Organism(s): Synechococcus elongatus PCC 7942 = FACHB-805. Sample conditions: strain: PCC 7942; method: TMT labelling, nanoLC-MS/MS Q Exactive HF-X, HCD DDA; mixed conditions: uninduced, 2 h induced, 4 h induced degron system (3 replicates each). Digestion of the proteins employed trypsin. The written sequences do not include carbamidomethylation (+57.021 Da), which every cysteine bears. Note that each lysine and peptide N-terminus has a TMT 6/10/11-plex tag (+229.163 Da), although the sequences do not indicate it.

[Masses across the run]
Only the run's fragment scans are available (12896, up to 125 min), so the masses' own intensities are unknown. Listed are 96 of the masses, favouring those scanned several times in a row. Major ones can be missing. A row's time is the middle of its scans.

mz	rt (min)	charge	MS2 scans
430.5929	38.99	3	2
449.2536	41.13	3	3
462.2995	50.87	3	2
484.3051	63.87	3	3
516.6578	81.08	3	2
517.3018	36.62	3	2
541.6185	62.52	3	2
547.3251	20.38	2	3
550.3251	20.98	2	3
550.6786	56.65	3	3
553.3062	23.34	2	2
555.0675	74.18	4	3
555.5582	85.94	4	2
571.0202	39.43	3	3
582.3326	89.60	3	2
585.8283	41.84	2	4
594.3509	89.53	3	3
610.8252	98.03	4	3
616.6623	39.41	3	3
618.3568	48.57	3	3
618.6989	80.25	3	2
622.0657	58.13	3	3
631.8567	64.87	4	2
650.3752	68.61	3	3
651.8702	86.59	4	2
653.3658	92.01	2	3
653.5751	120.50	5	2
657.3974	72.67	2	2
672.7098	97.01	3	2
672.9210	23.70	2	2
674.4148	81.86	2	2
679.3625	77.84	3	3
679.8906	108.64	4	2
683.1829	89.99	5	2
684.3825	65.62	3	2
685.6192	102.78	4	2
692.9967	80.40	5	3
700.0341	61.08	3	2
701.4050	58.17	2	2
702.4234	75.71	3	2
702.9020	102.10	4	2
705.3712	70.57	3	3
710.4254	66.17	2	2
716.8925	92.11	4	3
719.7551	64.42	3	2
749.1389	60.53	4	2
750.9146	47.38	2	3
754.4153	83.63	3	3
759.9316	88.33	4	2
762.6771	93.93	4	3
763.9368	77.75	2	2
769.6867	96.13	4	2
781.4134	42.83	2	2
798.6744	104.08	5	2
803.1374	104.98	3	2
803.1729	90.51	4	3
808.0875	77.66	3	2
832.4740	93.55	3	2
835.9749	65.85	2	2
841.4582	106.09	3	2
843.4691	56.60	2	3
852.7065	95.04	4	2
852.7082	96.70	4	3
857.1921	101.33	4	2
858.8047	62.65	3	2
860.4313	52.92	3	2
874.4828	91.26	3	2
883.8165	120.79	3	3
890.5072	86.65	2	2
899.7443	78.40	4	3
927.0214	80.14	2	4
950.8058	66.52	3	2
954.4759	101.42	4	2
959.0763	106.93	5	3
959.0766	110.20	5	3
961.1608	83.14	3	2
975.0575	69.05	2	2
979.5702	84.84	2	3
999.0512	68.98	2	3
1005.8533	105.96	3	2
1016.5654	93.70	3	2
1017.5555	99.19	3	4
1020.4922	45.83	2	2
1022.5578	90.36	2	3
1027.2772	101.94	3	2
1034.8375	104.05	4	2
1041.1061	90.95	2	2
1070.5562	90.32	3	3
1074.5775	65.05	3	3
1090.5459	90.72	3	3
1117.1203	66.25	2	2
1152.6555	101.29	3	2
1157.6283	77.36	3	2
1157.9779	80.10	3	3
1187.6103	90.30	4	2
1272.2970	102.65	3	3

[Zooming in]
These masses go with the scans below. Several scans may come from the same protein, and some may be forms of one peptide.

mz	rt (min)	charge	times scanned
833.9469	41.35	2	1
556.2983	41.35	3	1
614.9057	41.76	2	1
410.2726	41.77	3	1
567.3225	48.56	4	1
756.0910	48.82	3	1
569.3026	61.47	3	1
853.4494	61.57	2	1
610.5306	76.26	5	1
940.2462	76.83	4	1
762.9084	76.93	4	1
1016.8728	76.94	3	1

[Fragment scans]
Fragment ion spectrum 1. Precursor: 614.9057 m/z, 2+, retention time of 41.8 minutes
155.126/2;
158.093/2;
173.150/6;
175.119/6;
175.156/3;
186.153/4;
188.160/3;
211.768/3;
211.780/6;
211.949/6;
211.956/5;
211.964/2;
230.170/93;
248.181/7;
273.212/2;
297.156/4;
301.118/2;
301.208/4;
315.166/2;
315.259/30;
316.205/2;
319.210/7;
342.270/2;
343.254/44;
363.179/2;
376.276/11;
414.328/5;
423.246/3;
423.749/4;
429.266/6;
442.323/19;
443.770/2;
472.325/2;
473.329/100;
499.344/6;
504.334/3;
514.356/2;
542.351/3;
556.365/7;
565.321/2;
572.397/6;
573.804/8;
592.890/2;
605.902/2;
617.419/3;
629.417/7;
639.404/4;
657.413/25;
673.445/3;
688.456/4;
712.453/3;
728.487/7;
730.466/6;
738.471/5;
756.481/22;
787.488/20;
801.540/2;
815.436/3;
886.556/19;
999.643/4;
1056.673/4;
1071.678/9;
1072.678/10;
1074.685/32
Rank 1: IVGGTVPK (confidence 99%)
Peak identities:
155.126/2 = ?;
158.093/2 = ?;
173.150/6 = ?;
175.119/6 = ?;
175.156/3 = ?;
186.153/4 = ?;
188.160/3 = ?;
211.768/3 = ?;
211.780/6 = ?;
211.949/6 = ?;
211.956/5 = ?;
211.964/2 = ?;
230.170/93 = intact tag;
248.181/7 = ?;
273.212/2 = ?;
297.156/4 = ?;
301.118/2 = ?;
301.208/4 = ?;
315.166/2 = VGGT internal;
315.259/30 = a1+;
316.205/2 = ?;
319.210/7 = ?;
342.270/2 = ?;
343.254/44 = b1+;
363.179/2 = ?;
376.276/11 = y1+;
414.328/5 = a2+;
423.246/3 = ?;
423.749/4 = ?;
429.266/6 = ?;
442.323/19 = b2+;
443.770/2 = ?;
472.325/2 = ?;
473.329/100 = y2+;
499.344/6 = b3+;
504.334/3 = ?;
514.356/2 = ?;
542.351/3 = ?;
556.365/7 = b4+;
565.321/2 = ?;
572.397/6 = y3+;
573.804/8 = ?;
592.890/2 = ?;
605.902/2 = prec-H2O++;
617.419/3 = ?;
629.417/7 = a5+;
639.404/4 = b5-H2O+;
657.413/25 = b5+;
673.445/3 = y4+;
688.456/4 = ?;
712.453/3 = y5-H2O+;
728.487/7 = a6+;
730.466/6 = y5+;
738.471/5 = b6-H2O+;
756.481/22 = b6+;
787.488/20 = y6+;
801.540/2 = ?;
815.436/3 = ?;
886.556/19 = y7+;
999.643/4 = ?;
1056.673/4 = ?;
1071.678/9 = ?;
1072.678/10 = ?;
1074.685/32 = ?

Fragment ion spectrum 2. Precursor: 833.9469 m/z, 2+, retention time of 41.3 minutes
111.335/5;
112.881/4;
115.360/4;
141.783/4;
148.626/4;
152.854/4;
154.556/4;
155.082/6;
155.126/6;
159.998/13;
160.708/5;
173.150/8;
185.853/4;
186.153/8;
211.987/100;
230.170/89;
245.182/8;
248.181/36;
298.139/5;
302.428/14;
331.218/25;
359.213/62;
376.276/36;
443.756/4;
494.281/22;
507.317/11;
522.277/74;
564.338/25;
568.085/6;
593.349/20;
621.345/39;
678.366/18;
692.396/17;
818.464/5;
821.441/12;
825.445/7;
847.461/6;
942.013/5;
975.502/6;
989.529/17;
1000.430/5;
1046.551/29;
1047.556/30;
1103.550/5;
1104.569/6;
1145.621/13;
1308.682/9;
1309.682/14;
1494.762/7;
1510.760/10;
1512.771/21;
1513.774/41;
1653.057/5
Rank 1: EYVGPAEQGMK (confidence 99%)
Peak identities:
111.335/5 = ?;
112.881/4 = ?;
115.360/4 = ?;
141.783/4 = ?;
148.626/4 = ?;
152.854/4 = ?;
154.556/4 = ?;
155.082/6 = GP internal;
155.126/6 = ?;
159.998/13 = ?;
160.708/5 = ?;
173.150/8 = ?;
185.853/4 = ?;
186.153/8 = ?;
211.987/100 = ?;
230.170/89 = intact tag;
245.182/8 = ?;
248.181/36 = ?;
298.139/5 = PAE internal;
302.428/14 = ?;
331.218/25 = a1+;
359.213/62 = b1+;
376.276/36 = y1+;
443.756/4 = ?;
494.281/22 = a2+;
507.317/11 = y2+;
522.277/74 = b2+;
564.338/25 = y3+;
568.085/6 = ?;
593.349/20 = a3+;
621.345/39 = b3+;
678.366/18 = b4+;
692.396/17 = y4+;
818.464/5 = ?;
821.441/12 = y5+;
825.445/7 = ?;
847.461/6 = ?;
942.013/5 = ?;
975.502/6 = b7+;
989.529/17 = y7+;
1000.430/5 = ?;
1046.551/29 = y8+;
1047.556/30 = y8+ iso1;
1103.550/5 = b8+;
1104.569/6 = ?;
1145.621/13 = y9+;
1308.682/9 = y10+;
1309.682/14 = y10+ iso1;
1494.762/7 = ?;
1510.760/10 = ?;
1512.771/21 = ?;
1513.774/41 = ?;
1653.057/5 = ?

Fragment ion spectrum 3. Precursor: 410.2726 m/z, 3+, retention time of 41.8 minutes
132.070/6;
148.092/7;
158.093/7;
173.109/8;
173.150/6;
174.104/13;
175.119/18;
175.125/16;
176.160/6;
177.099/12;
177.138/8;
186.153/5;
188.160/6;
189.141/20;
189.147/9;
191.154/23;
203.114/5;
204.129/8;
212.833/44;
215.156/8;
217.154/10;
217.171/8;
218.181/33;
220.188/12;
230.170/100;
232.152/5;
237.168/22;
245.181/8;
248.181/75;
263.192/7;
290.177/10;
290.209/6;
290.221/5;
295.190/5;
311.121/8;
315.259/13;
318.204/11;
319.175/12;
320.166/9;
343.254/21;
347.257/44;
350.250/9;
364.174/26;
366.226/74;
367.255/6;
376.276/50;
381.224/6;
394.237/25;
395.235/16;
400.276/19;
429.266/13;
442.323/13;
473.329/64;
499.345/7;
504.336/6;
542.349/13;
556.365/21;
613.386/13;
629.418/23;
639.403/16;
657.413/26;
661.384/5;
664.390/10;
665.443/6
The same neutral mass as scan 1, at another charge and at about the same time. Shared peaks include scan 1's b1+, b2+, b3+, b4+, b5+, y1+ and y2+.
Rank 1: IVGGTVPK (confidence 99%)
Peak identities:
132.070/6 = ?;
148.092/7 = ?;
158.093/7 = ?;
173.109/8 = ?;
173.150/6 = ?;
174.104/13 = ?;
175.119/18 = ?;
175.125/16 = ?;
176.160/6 = ?;
177.099/12 = ?;
177.138/8 = ?;
186.153/5 = ?;
188.160/6 = ?;
189.141/20 = ?;
189.147/9 = ?;
191.154/23 = ?;
203.114/5 = ?;
204.129/8 = ?;
212.833/44 = ?;
215.156/8 = ?;
217.154/10 = ?;
217.171/8 = ?;
218.181/33 = ?;
220.188/12 = ?;
230.170/100 = intact tag;
232.152/5 = ?;
237.168/22 = y2++;
245.181/8 = ?;
248.181/75 = ?;
263.192/7 = ?;
290.177/10 = ?;
290.209/6 = ?;
290.221/5 = ?;
295.190/5 = ?;
311.121/8 = ?;
315.259/13 = a1+;
318.204/11 = ?;
319.175/12 = ?;
320.166/9 = ?;
343.254/21 = b1+;
347.257/44 = ?;
350.250/9 = ?;
364.174/26 = ?;
366.226/74 = ?;
367.255/6 = ?;
376.276/50 = y1+;
381.224/6 = ?;
394.237/25 = ?;
395.235/16 = ?;
400.276/19 = ?;
429.266/13 = ?;
442.323/13 = b2+;
473.329/64 = y2+;
499.345/7 = b3+;
504.336/6 = ?;
542.349/13 = ?;
556.365/21 = b4+;
613.386/13 = ?;
629.418/23 = a5+;
639.403/16 = b5-H2O+;
657.413/26 = b5+;
661.384/5 = ?;
664.390/10 = ?;
665.443/6 = ?

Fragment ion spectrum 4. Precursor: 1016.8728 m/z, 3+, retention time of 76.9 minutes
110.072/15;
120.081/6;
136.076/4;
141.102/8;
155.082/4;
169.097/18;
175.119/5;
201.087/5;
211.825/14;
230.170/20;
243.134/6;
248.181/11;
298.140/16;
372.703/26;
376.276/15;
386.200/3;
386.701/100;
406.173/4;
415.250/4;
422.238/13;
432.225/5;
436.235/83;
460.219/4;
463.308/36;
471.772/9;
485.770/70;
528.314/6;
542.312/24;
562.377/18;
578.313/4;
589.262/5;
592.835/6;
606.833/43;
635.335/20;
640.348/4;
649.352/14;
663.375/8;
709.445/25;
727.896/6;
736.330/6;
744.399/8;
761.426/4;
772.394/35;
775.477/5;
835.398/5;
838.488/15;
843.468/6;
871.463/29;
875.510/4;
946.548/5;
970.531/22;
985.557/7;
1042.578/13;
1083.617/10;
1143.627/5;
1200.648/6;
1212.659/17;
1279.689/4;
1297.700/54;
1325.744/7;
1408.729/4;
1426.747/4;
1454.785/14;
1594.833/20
Rank 1: GQYGHVVIELEPAEPGTGFEFVSK (confidence 99%)
Peak identities:
110.072/15 = imm H;
120.081/6 = imm F;
136.076/4 = imm Y;
141.102/8 = PA-CO internal;
155.082/4 = PG internal;
169.097/18 = PA internal;
175.119/5 = ?;
201.087/5 = AE internal;
211.825/14 = ?;
230.170/20 = intact tag;
243.134/6 = IE internal;
248.181/11 = ?;
298.140/16 = EPA internal;
372.703/26 = ?;
376.276/15 = y1+;
386.200/3 = ?;
386.701/100 = b5++;
406.173/4 = ?;
415.250/4 = b2+;
422.238/13 = ?;
432.225/5 = ?;
436.235/83 = b6++;
460.219/4 = PGTGF internal;
463.308/36 = y2+;
471.772/9 = ?;
485.770/70 = b7++;
528.314/6 = ?;
542.312/24 = b8++;
562.377/18 = y3+;
578.313/4 = b3+;
589.262/5 = PGTGFE internal;
592.835/6 = ?;
606.833/43 = b9++;
635.335/20 = b4+;
640.348/4 = y10-H2O++;
649.352/14 = y10++;
663.375/8 = b10++;
709.445/25 = y4+;
727.896/6 = b11++;
736.330/6 = ?;
744.399/8 = a5+;
761.426/4 = ?;
772.394/35 = b5+;
775.477/5 = ?;
835.398/5 = ?;
838.488/15 = y5+;
843.468/6 = a6+;
871.463/29 = b6+;
875.510/4 = ?;
946.548/5 = ?;
970.531/22 = b7+;
985.557/7 = y6+;
1042.578/13 = y7+;
1083.617/10 = b8+;
1143.627/5 = y8+;
1200.648/6 = y9+;
1212.659/17 = b9+;
1279.689/4 = y10-H2O+;
1297.700/54 = y10+;
1325.744/7 = b10+;
1408.729/4 = y11-H2O+;
1426.747/4 = y11+;
1454.785/14 = b11+;
1594.833/20 = y13+

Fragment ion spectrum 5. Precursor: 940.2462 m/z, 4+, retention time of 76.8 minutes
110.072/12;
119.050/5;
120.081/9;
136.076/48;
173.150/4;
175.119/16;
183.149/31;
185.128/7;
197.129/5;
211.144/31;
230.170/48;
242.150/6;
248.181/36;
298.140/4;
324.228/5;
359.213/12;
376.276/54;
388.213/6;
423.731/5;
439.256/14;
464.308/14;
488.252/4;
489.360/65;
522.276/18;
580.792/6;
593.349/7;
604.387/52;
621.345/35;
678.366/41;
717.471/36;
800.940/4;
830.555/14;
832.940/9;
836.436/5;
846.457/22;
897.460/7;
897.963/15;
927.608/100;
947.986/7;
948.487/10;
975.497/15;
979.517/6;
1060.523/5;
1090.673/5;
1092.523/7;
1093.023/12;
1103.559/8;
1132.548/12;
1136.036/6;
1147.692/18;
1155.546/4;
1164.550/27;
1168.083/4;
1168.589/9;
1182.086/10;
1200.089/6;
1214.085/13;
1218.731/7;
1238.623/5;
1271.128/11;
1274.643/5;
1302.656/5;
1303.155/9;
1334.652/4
Compared with scan 2, the neutral mass is about 2091.08 Da heavier. Shared peaks include that scan's b1+, b2+, b3+, b4+, b7+, b8+ and y1+.
Rank 1: EYVGPAEQGM[+15.9949]KETCESGVLAGYPLIDIK (confidence 99%)
Peak identities:
110.072/12 = ?;
119.050/5 = ?;
120.081/9 = ?;
136.076/48 = imm Y;
173.150/4 = ?;
175.119/16 = ?;
183.149/31 = PL-CO internal;
185.128/7 = LA internal;
197.129/5 = ?;
211.144/31 = PL internal;
230.170/48 = intact tag;
242.150/6 = LAG internal;
248.181/36 = ?;
298.140/4 = PAE internal;
324.228/5 = PLI internal;
359.213/12 = b1+;
376.276/54 = y1+;
388.213/6 = ?;
423.731/5 = ?;
439.256/14 = PLID internal;
464.308/14 = y6++;
488.252/4 = ?;
489.360/65 = y2+;
522.276/18 = b2+;
580.792/6 = ?;
593.349/7 = a3+;
604.387/52 = y3+;
621.345/35 = b3+;
678.366/41 = b4+;
717.471/36 = y4+;
800.940/4 = ?;
830.555/14 = y5+;
832.940/9 = b11++;
836.436/5 = ?;
846.457/22 = b6+;
897.460/7 = b12++;
897.963/15 = b12++ iso1;
927.608/100 = y6+;
947.986/7 = b13++;
948.487/10 = b13++ iso1;
975.497/15 = b7+;
979.517/6 = ?;
1060.523/5 = ?;
1090.673/5 = y7+;
1092.523/7 = b15++;
1093.023/12 = b15++ iso1;
1103.559/8 = b8+;
1132.548/12 = ?;
1136.036/6 = b16++;
1147.692/18 = y8+;
1155.546/4 = b17-H2O++;
1164.550/27 = b17++;
1168.083/4 = ?;
1168.589/9 = ?;
1182.086/10 = ?;
1200.089/6 = ?;
1214.085/13 = b18++;
1218.731/7 = y9+;
1238.623/5 = ?;
1271.128/11 = ?;
1274.643/5 = ?;
1302.656/5 = ?;
1303.155/9 = ?;
1334.652/4 = b21++

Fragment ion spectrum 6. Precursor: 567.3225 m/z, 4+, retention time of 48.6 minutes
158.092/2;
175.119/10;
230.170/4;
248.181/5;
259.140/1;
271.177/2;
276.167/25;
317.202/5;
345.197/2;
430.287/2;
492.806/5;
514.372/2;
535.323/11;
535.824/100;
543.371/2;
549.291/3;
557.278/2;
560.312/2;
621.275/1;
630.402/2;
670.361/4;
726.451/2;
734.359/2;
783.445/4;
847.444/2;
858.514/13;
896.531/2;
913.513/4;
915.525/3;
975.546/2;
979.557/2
Rank 1: EYKVEANIGAPQVAYR (confidence 60%)
Peak identities:
158.092/2 = y1-NH3+;
175.119/10 = y1+;
230.170/4 = intact tag;
248.181/5 = ?;
259.140/1 = ?;
271.177/2 = ?;
276.167/25 = ?;
317.202/5 = ?;
345.197/2 = ?;
430.287/2 = ?;
492.806/5 = ?;
514.372/2 = ?;
535.323/11 = ?;
535.824/100 = ?;
543.371/2 = ?;
549.291/3 = ?;
557.278/2 = ?;
560.312/2 = ?;
621.275/1 = ?;
630.402/2 = ?;
670.361/4 = ?;
726.451/2 = ?;
734.359/2 = ?;
783.445/4 = ?;
847.444/2 = ?;
858.514/13 = ?;
896.531/2 = ?;
913.513/4 = ?;
915.525/3 = ?;
975.546/2 = ?;
979.557/2 = ?
Likely interfering peptide: DM[+15.9949]EIILR (2+), giving 514.372 = y4+, 621.275 = b3+, 734.359 = b4+, 847.444 = b5+

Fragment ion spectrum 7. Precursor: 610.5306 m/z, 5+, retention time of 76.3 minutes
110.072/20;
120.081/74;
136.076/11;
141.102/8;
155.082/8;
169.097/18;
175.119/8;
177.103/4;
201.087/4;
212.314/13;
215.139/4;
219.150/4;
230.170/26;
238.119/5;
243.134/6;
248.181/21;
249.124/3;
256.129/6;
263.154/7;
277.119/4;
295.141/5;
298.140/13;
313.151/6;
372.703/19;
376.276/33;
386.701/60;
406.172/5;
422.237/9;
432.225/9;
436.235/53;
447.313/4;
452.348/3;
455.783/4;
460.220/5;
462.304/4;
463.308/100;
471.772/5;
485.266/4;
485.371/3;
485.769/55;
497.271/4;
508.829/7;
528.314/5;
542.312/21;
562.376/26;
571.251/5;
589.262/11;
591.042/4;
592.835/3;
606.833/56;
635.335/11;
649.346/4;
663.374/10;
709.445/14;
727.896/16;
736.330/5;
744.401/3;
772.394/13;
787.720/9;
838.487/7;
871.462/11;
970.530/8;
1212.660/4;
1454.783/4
Same neutral mass as scan 4, in a different charge state. Shared peaks include that scan's b10++, b11+, b11++, y1+, y2+, y3+, y4+ and y5+.
Rank 1: GQYGHVVIELEPAEPGTGFEFVSK (confidence 99%)
Peak identities:
110.072/20 = imm H;
120.081/74 = imm F;
136.076/11 = imm Y;
141.102/8 = PA-CO internal;
155.082/8 = PG internal;
169.097/18 = PA internal;
175.119/8 = ?;
177.103/4 = ?;
201.087/4 = AE internal;
212.314/13 = ?;
215.139/4 = IE-CO internal;
219.150/4 = ?;
230.170/26 = intact tag;
238.119/5 = PGT-H2O internal;
243.134/6 = IE internal;
248.181/21 = ?;
249.124/3 = FE-CO internal;
256.129/6 = PGT internal;
263.154/7 = ?;
277.119/4 = FE internal;
295.141/5 = ?;
298.140/13 = EPA internal;
313.151/6 = PGTG internal;
372.703/19 = ?;
376.276/33 = y1+;
386.701/60 = b5++;
406.172/5 = ?;
422.237/9 = ?;
432.225/9 = ?;
436.235/53 = b6++;
447.313/4 = ?;
452.348/3 = ?;
455.783/4 = ?;
460.220/5 = PGTGF internal;
462.304/4 = ?;
463.308/100 = y2+;
471.772/5 = ?;
485.266/4 = ?;
485.371/3 = ?;
485.769/55 = b7++;
497.271/4 = ?;
508.829/7 = ?;
528.314/5 = ?;
542.312/21 = b8++;
562.376/26 = y3+;
571.251/5 = ?;
589.262/11 = PGTGFE internal;
591.042/4 = ?;
592.835/3 = ?;
606.833/56 = b9++;
635.335/11 = b4+;
649.346/4 = ?;
663.374/10 = b10++;
709.445/14 = y4+;
727.896/16 = b11++;
736.330/5 = ?;
744.401/3 = a5+;
772.394/13 = b5+;
787.720/9 = ?;
838.487/7 = y5+;
871.462/11 = b6+;
970.530/8 = b7+;
1212.660/4 = b9+;
1454.783/4 = b11+

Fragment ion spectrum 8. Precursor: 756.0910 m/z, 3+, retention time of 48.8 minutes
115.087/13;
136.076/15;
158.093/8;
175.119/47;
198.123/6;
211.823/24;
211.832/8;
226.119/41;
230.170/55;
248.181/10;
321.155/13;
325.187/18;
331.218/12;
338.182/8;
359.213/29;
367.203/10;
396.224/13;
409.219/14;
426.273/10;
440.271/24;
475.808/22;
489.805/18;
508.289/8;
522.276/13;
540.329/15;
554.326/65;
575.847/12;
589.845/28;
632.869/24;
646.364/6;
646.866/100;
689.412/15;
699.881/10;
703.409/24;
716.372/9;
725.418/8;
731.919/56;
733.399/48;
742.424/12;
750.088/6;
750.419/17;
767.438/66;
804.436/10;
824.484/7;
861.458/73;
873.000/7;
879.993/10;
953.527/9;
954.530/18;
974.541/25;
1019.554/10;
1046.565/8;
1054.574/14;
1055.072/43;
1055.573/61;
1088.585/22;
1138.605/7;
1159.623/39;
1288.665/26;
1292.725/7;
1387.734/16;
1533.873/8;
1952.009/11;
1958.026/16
Rank 1: EYKVEANIGAPQVAYR (confidence 99%)
Peak identities:
115.087/13 = ?;
136.076/15 = imm Y;
158.093/8 = y1-NH3+;
175.119/47 = y1+;
198.123/6 = PQ-CO internal;
211.823/24 = ?;
211.832/8 = ?;
226.119/41 = PQ internal;
230.170/55 = intact tag;
248.181/10 = ?;
321.155/13 = y2-NH3+;
325.187/18 = PQV internal;
331.218/12 = a1+;
338.182/8 = y2+;
359.213/29 = b1+;
367.203/10 = y6++;
396.224/13 = APQV internal;
409.219/14 = y3+;
426.273/10 = ?;
440.271/24 = b3++;
475.808/22 = ?;
489.805/18 = b4++;
508.289/8 = y4+;
522.276/13 = b2+;
540.329/15 = ?;
554.326/65 = b5++;
575.847/12 = ?;
589.845/28 = b6++;
632.869/24 = ?;
646.364/6 = ?;
646.866/100 = b7++;
689.412/15 = ?;
699.881/10 = ?;
703.409/24 = b8++;
716.372/9 = y6-NH3+;
725.418/8 = ?;
731.919/56 = b9++;
733.399/48 = y6+;
742.424/12 = ?;
750.088/6 = prec-H2O+++;
750.419/17 = prec-NH3+++;
767.438/66 = b10++;
804.436/10 = y7+;
824.484/7 = ?;
861.458/73 = y8+;
873.000/7 = y14++;
879.993/10 = b12++;
953.527/9 = ?;
954.530/18 = y15++;
974.541/25 = y9+;
1019.554/10 = ?;
1046.565/8 = ?;
1054.574/14 = ?;
1055.072/43 = ?;
1055.573/61 = ?;
1088.585/22 = y10+;
1138.605/7 = ?;
1159.623/39 = y11+;
1288.665/26 = y12+;
1292.725/7 = b7+;
1387.734/16 = y13+;
1533.873/8 = b10+;
1952.009/11 = ?;
1958.026/16 = ?

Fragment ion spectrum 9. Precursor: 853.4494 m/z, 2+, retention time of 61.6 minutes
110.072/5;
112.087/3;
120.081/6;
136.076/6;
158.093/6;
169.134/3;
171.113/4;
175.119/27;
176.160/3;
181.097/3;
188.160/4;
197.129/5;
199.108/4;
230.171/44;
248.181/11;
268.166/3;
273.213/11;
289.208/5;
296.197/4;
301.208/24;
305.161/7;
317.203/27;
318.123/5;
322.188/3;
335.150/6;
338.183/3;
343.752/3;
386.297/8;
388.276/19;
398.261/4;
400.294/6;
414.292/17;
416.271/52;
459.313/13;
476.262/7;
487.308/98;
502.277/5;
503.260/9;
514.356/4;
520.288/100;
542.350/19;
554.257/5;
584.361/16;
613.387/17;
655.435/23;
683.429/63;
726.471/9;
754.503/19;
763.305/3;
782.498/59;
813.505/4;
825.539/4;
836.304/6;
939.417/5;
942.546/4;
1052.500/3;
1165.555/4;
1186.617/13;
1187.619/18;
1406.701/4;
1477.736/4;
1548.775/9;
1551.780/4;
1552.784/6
Rank 1: ALQALSEEDPTFR (confidence 99%)
Peak identities:
110.072/5 = ?;
112.087/3 = imm R-NH3;
120.081/6 = imm F;
136.076/6 = ?;
158.093/6 = y1-NH3+;
169.134/3 = ?;
171.113/4 = ?;
175.119/27 = y1+;
176.160/3 = ?;
181.097/3 = ?;
188.160/4 = ?;
197.129/5 = ?;
199.108/4 = ?;
230.171/44 = intact tag;
248.181/11 = ?;
268.166/3 = ?;
273.213/11 = a1+;
289.208/5 = ?;
296.197/4 = ?;
301.208/24 = b1+;
305.161/7 = y2-NH3+;
317.203/27 = ?;
318.123/5 = ?;
322.188/3 = y2+;
335.150/6 = ?;
338.183/3 = ?;
343.752/3 = ?;
386.297/8 = a2+;
388.276/19 = ?;
398.261/4 = ?;
400.294/6 = ?;
414.292/17 = b2+;
416.271/52 = ?;
459.313/13 = ?;
476.262/7 = ?;
487.308/98 = ?;
502.277/5 = y4-H2O+;
503.260/9 = y4-NH3+;
514.356/4 = a3+;
520.288/100 = y4+;
542.350/19 = b3+;
554.257/5 = ?;
584.361/16 = ?;
613.387/17 = b4+;
655.435/23 = ?;
683.429/63 = ?;
726.471/9 = b5+;
754.503/19 = ?;
763.305/3 = ?;
782.498/59 = ?;
813.505/4 = b6+;
825.539/4 = ?;
836.304/6 = ?;
939.417/5 = ?;
942.546/4 = b7+;
1052.500/3 = ?;
1165.555/4 = ?;
1186.617/13 = b9+;
1187.619/18 = b9+ iso1;
1406.701/4 = ?;
1477.736/4 = ?;
1548.775/9 = ?;
1551.780/4 = ?;
1552.784/6 = ?

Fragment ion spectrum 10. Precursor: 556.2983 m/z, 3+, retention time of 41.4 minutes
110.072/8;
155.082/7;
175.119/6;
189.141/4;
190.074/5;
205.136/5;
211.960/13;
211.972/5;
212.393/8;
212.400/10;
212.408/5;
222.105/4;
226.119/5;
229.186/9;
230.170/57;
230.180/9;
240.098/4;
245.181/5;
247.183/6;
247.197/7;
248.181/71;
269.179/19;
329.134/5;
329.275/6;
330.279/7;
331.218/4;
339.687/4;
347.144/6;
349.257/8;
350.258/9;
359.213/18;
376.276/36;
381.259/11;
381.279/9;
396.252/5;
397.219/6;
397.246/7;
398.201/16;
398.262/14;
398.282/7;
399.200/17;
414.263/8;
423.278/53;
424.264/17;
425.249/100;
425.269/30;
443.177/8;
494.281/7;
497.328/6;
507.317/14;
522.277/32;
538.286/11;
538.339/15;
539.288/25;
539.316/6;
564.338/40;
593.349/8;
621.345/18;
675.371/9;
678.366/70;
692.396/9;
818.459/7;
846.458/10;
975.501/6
Same neutral mass as scan 2, in a different charge state and at about the same time. Recurring here: that scan's b2+, b3+, b4+, b7+, y1+, y2+, y3+ and y4+.
Rank 1: EYVGPAEQGMK (confidence 99%)
Peak identities:
110.072/8 = ?;
155.082/7 = ?;
175.119/6 = ?;
189.141/4 = ?;
190.074/5 = ?;
205.136/5 = ?;
211.960/13 = ?;
211.972/5 = ?;
212.393/8 = ?;
212.400/10 = ?;
212.408/5 = ?;
222.105/4 = ?;
226.119/5 = GPA internal;
229.186/9 = ?;
230.170/57 = intact tag;
230.180/9 = ?;
240.098/4 = ?;
245.181/5 = ?;
247.183/6 = ?;
247.197/7 = ?;
248.181/71 = ?;
269.179/19 = ?;
329.134/5 = ?;
329.275/6 = ?;
330.279/7 = ?;
331.218/4 = a1+;
339.687/4 = ?;
347.144/6 = ?;
349.257/8 = ?;
350.258/9 = ?;
359.213/18 = b1+;
376.276/36 = y1+;
381.259/11 = ?;
381.279/9 = ?;
396.252/5 = ?;
397.219/6 = ?;
397.246/7 = ?;
398.201/16 = ?;
398.262/14 = ?;
398.282/7 = ?;
399.200/17 = ?;
414.263/8 = ?;
423.278/53 = ?;
424.264/17 = ?;
425.249/100 = ?;
425.269/30 = ?;
443.177/8 = ?;
494.281/7 = a2+;
497.328/6 = ?;
507.317/14 = y2+;
522.277/32 = b2+;
538.286/11 = ?;
538.339/15 = ?;
539.288/25 = ?;
539.316/6 = ?;
564.338/40 = y3+;
593.349/8 = a3+;
621.345/18 = b3+;
675.371/9 = y4-NH3+;
678.366/70 = b4+;
692.396/9 = y4+;
818.459/7 = a6+;
846.458/10 = b6+;
975.501/6 = b7+

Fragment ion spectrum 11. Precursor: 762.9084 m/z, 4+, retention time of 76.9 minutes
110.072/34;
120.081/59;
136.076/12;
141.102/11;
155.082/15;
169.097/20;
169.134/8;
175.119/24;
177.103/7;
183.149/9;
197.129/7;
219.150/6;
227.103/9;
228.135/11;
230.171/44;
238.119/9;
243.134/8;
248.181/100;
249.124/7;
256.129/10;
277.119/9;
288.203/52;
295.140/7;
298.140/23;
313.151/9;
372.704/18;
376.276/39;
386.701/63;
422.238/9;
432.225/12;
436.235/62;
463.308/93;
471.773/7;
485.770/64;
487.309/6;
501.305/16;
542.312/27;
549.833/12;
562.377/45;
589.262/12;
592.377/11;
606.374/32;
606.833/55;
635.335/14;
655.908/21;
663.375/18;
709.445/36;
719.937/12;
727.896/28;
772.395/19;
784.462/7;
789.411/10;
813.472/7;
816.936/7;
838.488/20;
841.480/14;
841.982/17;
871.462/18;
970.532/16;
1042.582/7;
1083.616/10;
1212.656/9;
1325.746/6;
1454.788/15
Same neutral mass as scan 4, at another charge and at about the same time. Recurring here: scan 4's b11+, b11++, y1+, y2+, y3+, y4+, y5+ and y7+.
Rank 1: GQYGHVVIELEPAEPGTGFEFVSK (confidence 99%)
Peak identities:
110.072/34 = imm H;
120.081/59 = imm F;
136.076/12 = imm Y;
141.102/11 = PA-CO internal;
155.082/15 = PG internal;
169.097/20 = PA internal;
169.134/8 = ?;
175.119/24 = ?;
177.103/7 = ?;
183.149/9 = ?;
197.129/7 = ?;
219.150/6 = ?;
227.103/9 = EP internal;
228.135/11 = ?;
230.171/44 = intact tag;
238.119/9 = PGT-H2O internal;
243.134/8 = IE internal;
248.181/100 = ?;
249.124/7 = FE-CO internal;
256.129/10 = PGT internal;
277.119/9 = FE internal;
288.203/52 = ?;
295.140/7 = ?;
298.140/23 = EPA internal;
313.151/9 = PGTG internal;
372.704/18 = ?;
376.276/39 = y1+;
386.701/63 = b5++;
422.238/9 = ?;
432.225/12 = ?;
436.235/62 = b6++;
463.308/93 = y2+;
471.773/7 = ?;
485.770/64 = b7++;
487.309/6 = ?;
501.305/16 = ?;
542.312/27 = b8++;
549.833/12 = ?;
562.377/45 = y3+;
589.262/12 = PGTGFE internal;
592.377/11 = ?;
606.374/32 = ?;
606.833/55 = b9++;
635.335/14 = b4+;
655.908/21 = ?;
663.375/18 = b10++;
709.445/36 = y4+;
719.937/12 = ?;
727.896/28 = b11++;
772.395/19 = b5+;
784.462/7 = ?;
789.411/10 = y13-NH3++;
813.472/7 = ?;
816.936/7 = ?;
838.488/20 = y5+;
841.480/14 = ?;
841.982/17 = ?;
871.462/18 = b6+;
970.532/16 = b7+;
1042.582/7 = y7+;
1083.616/10 = b8+;
1212.656/9 = b9+;
1325.746/6 = b10+;
1454.788/15 = b11+

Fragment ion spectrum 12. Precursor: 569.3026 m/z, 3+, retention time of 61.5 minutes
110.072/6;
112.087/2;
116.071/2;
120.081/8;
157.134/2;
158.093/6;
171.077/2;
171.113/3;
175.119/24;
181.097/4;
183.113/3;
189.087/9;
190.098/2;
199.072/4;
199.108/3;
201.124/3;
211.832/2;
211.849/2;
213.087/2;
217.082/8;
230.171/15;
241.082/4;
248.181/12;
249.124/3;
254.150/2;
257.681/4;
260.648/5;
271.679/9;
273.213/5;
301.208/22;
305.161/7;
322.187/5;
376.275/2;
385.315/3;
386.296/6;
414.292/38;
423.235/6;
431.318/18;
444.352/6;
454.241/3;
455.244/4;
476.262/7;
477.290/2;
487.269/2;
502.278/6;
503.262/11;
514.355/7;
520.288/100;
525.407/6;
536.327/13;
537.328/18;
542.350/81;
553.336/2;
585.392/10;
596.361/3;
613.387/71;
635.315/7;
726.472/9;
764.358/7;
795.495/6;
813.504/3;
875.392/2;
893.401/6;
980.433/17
Same neutral mass as scan 9, at another charge and at about the same time. The peaks in common include scan 9's b2+, b3+, b4+, b5+, b6+, y1+, y2+ and y4+.
Rank 1: ALQALSEEDPTFR (confidence 99%)
Peak identities:
110.072/6 = ?;
112.087/2 = imm R-NH3;
116.071/2 = ?;
120.081/8 = imm F;
157.134/2 = ?;
158.093/6 = y1-NH3+;
171.077/2 = ?;
171.113/3 = PT-CO internal;
175.119/24 = y1+;
181.097/4 = PT-H2O internal;
183.113/3 = LS-H2O internal;
189.087/9 = SE-CO internal;
190.098/2 = ?;
199.072/4 = SE-H2O internal;
199.108/3 = PT internal;
201.124/3 = LS internal;
211.832/2 = ?;
211.849/2 = ?;
213.087/2 = DP internal;
217.082/8 = SE internal;
230.171/15 = intact tag;
241.082/4 = ?;
248.181/12 = ?;
249.124/3 = TF internal;
254.150/2 = ?;
257.681/4 = ?;
260.648/5 = y4++;
271.679/9 = ?;
273.213/5 = a1+;
301.208/22 = b1+;
305.161/7 = y2-NH3+;
322.187/5 = y2+;
376.275/2 = ?;
385.315/3 = ?;
386.296/6 = a2+;
414.292/38 = b2+;
423.235/6 = y3+;
431.318/18 = ?;
444.352/6 = ?;
454.241/3 = ?;
455.244/4 = ?;
476.262/7 = ?;
477.290/2 = ?;
487.269/2 = ?;
502.278/6 = y4-H2O+;
503.262/11 = y4-NH3+;
514.355/7 = a3+;
520.288/100 = y4+;
525.407/6 = ?;
536.327/13 = ?;
537.328/18 = ?;
542.350/81 = b3+;
553.336/2 = ?;
585.392/10 = a4+;
596.361/3 = b4-NH3+;
613.387/71 = b4+;
635.315/7 = y5+;
726.472/9 = b5+;
764.358/7 = y6+;
795.495/6 = b6-H2O+;
813.504/3 = b6+;
875.392/2 = y7-H2O+;
893.401/6 = y7+;
980.433/17 = y8+

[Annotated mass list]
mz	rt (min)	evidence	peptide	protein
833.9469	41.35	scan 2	EYVGPAEQGMK	fusA
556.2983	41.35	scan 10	EYVGPAEQGMK	fusA
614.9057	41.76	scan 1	IVGGTVPK	fusA
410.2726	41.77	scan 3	IVGGTVPK	fusA
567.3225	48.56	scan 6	EYKVEANIGAPQVAYR (uncertain)	fusA, if the peptide is right
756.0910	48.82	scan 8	EYKVEANIGAPQVAYR	fusA
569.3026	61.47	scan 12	ALQALSEEDPTFR	fusA
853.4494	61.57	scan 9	ALQALSEEDPTFR	fusA
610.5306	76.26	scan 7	GQYGHVVIELEPAEPGTGFEFVSK	fusA
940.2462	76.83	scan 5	EYVGPAEQGM[+15.9949]KETCESGVLAGYPLIDIK	fusA
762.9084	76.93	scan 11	GQYGHVVIELEPAEPGTGFEFVSK	fusA
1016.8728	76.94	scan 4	GQYGHVVIELEPAEPGTGFEFVSK	fusA

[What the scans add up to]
- Scans 1, 2, 3, 4, 5, 7, 8, 9, 10, 11 and 12: 6 peptides of Elongation factor G (fusA, Q31PV4). These scans cover residues 426-438, 468-483 and 504-563 of its 694 residues. Scan 6 may belong here too.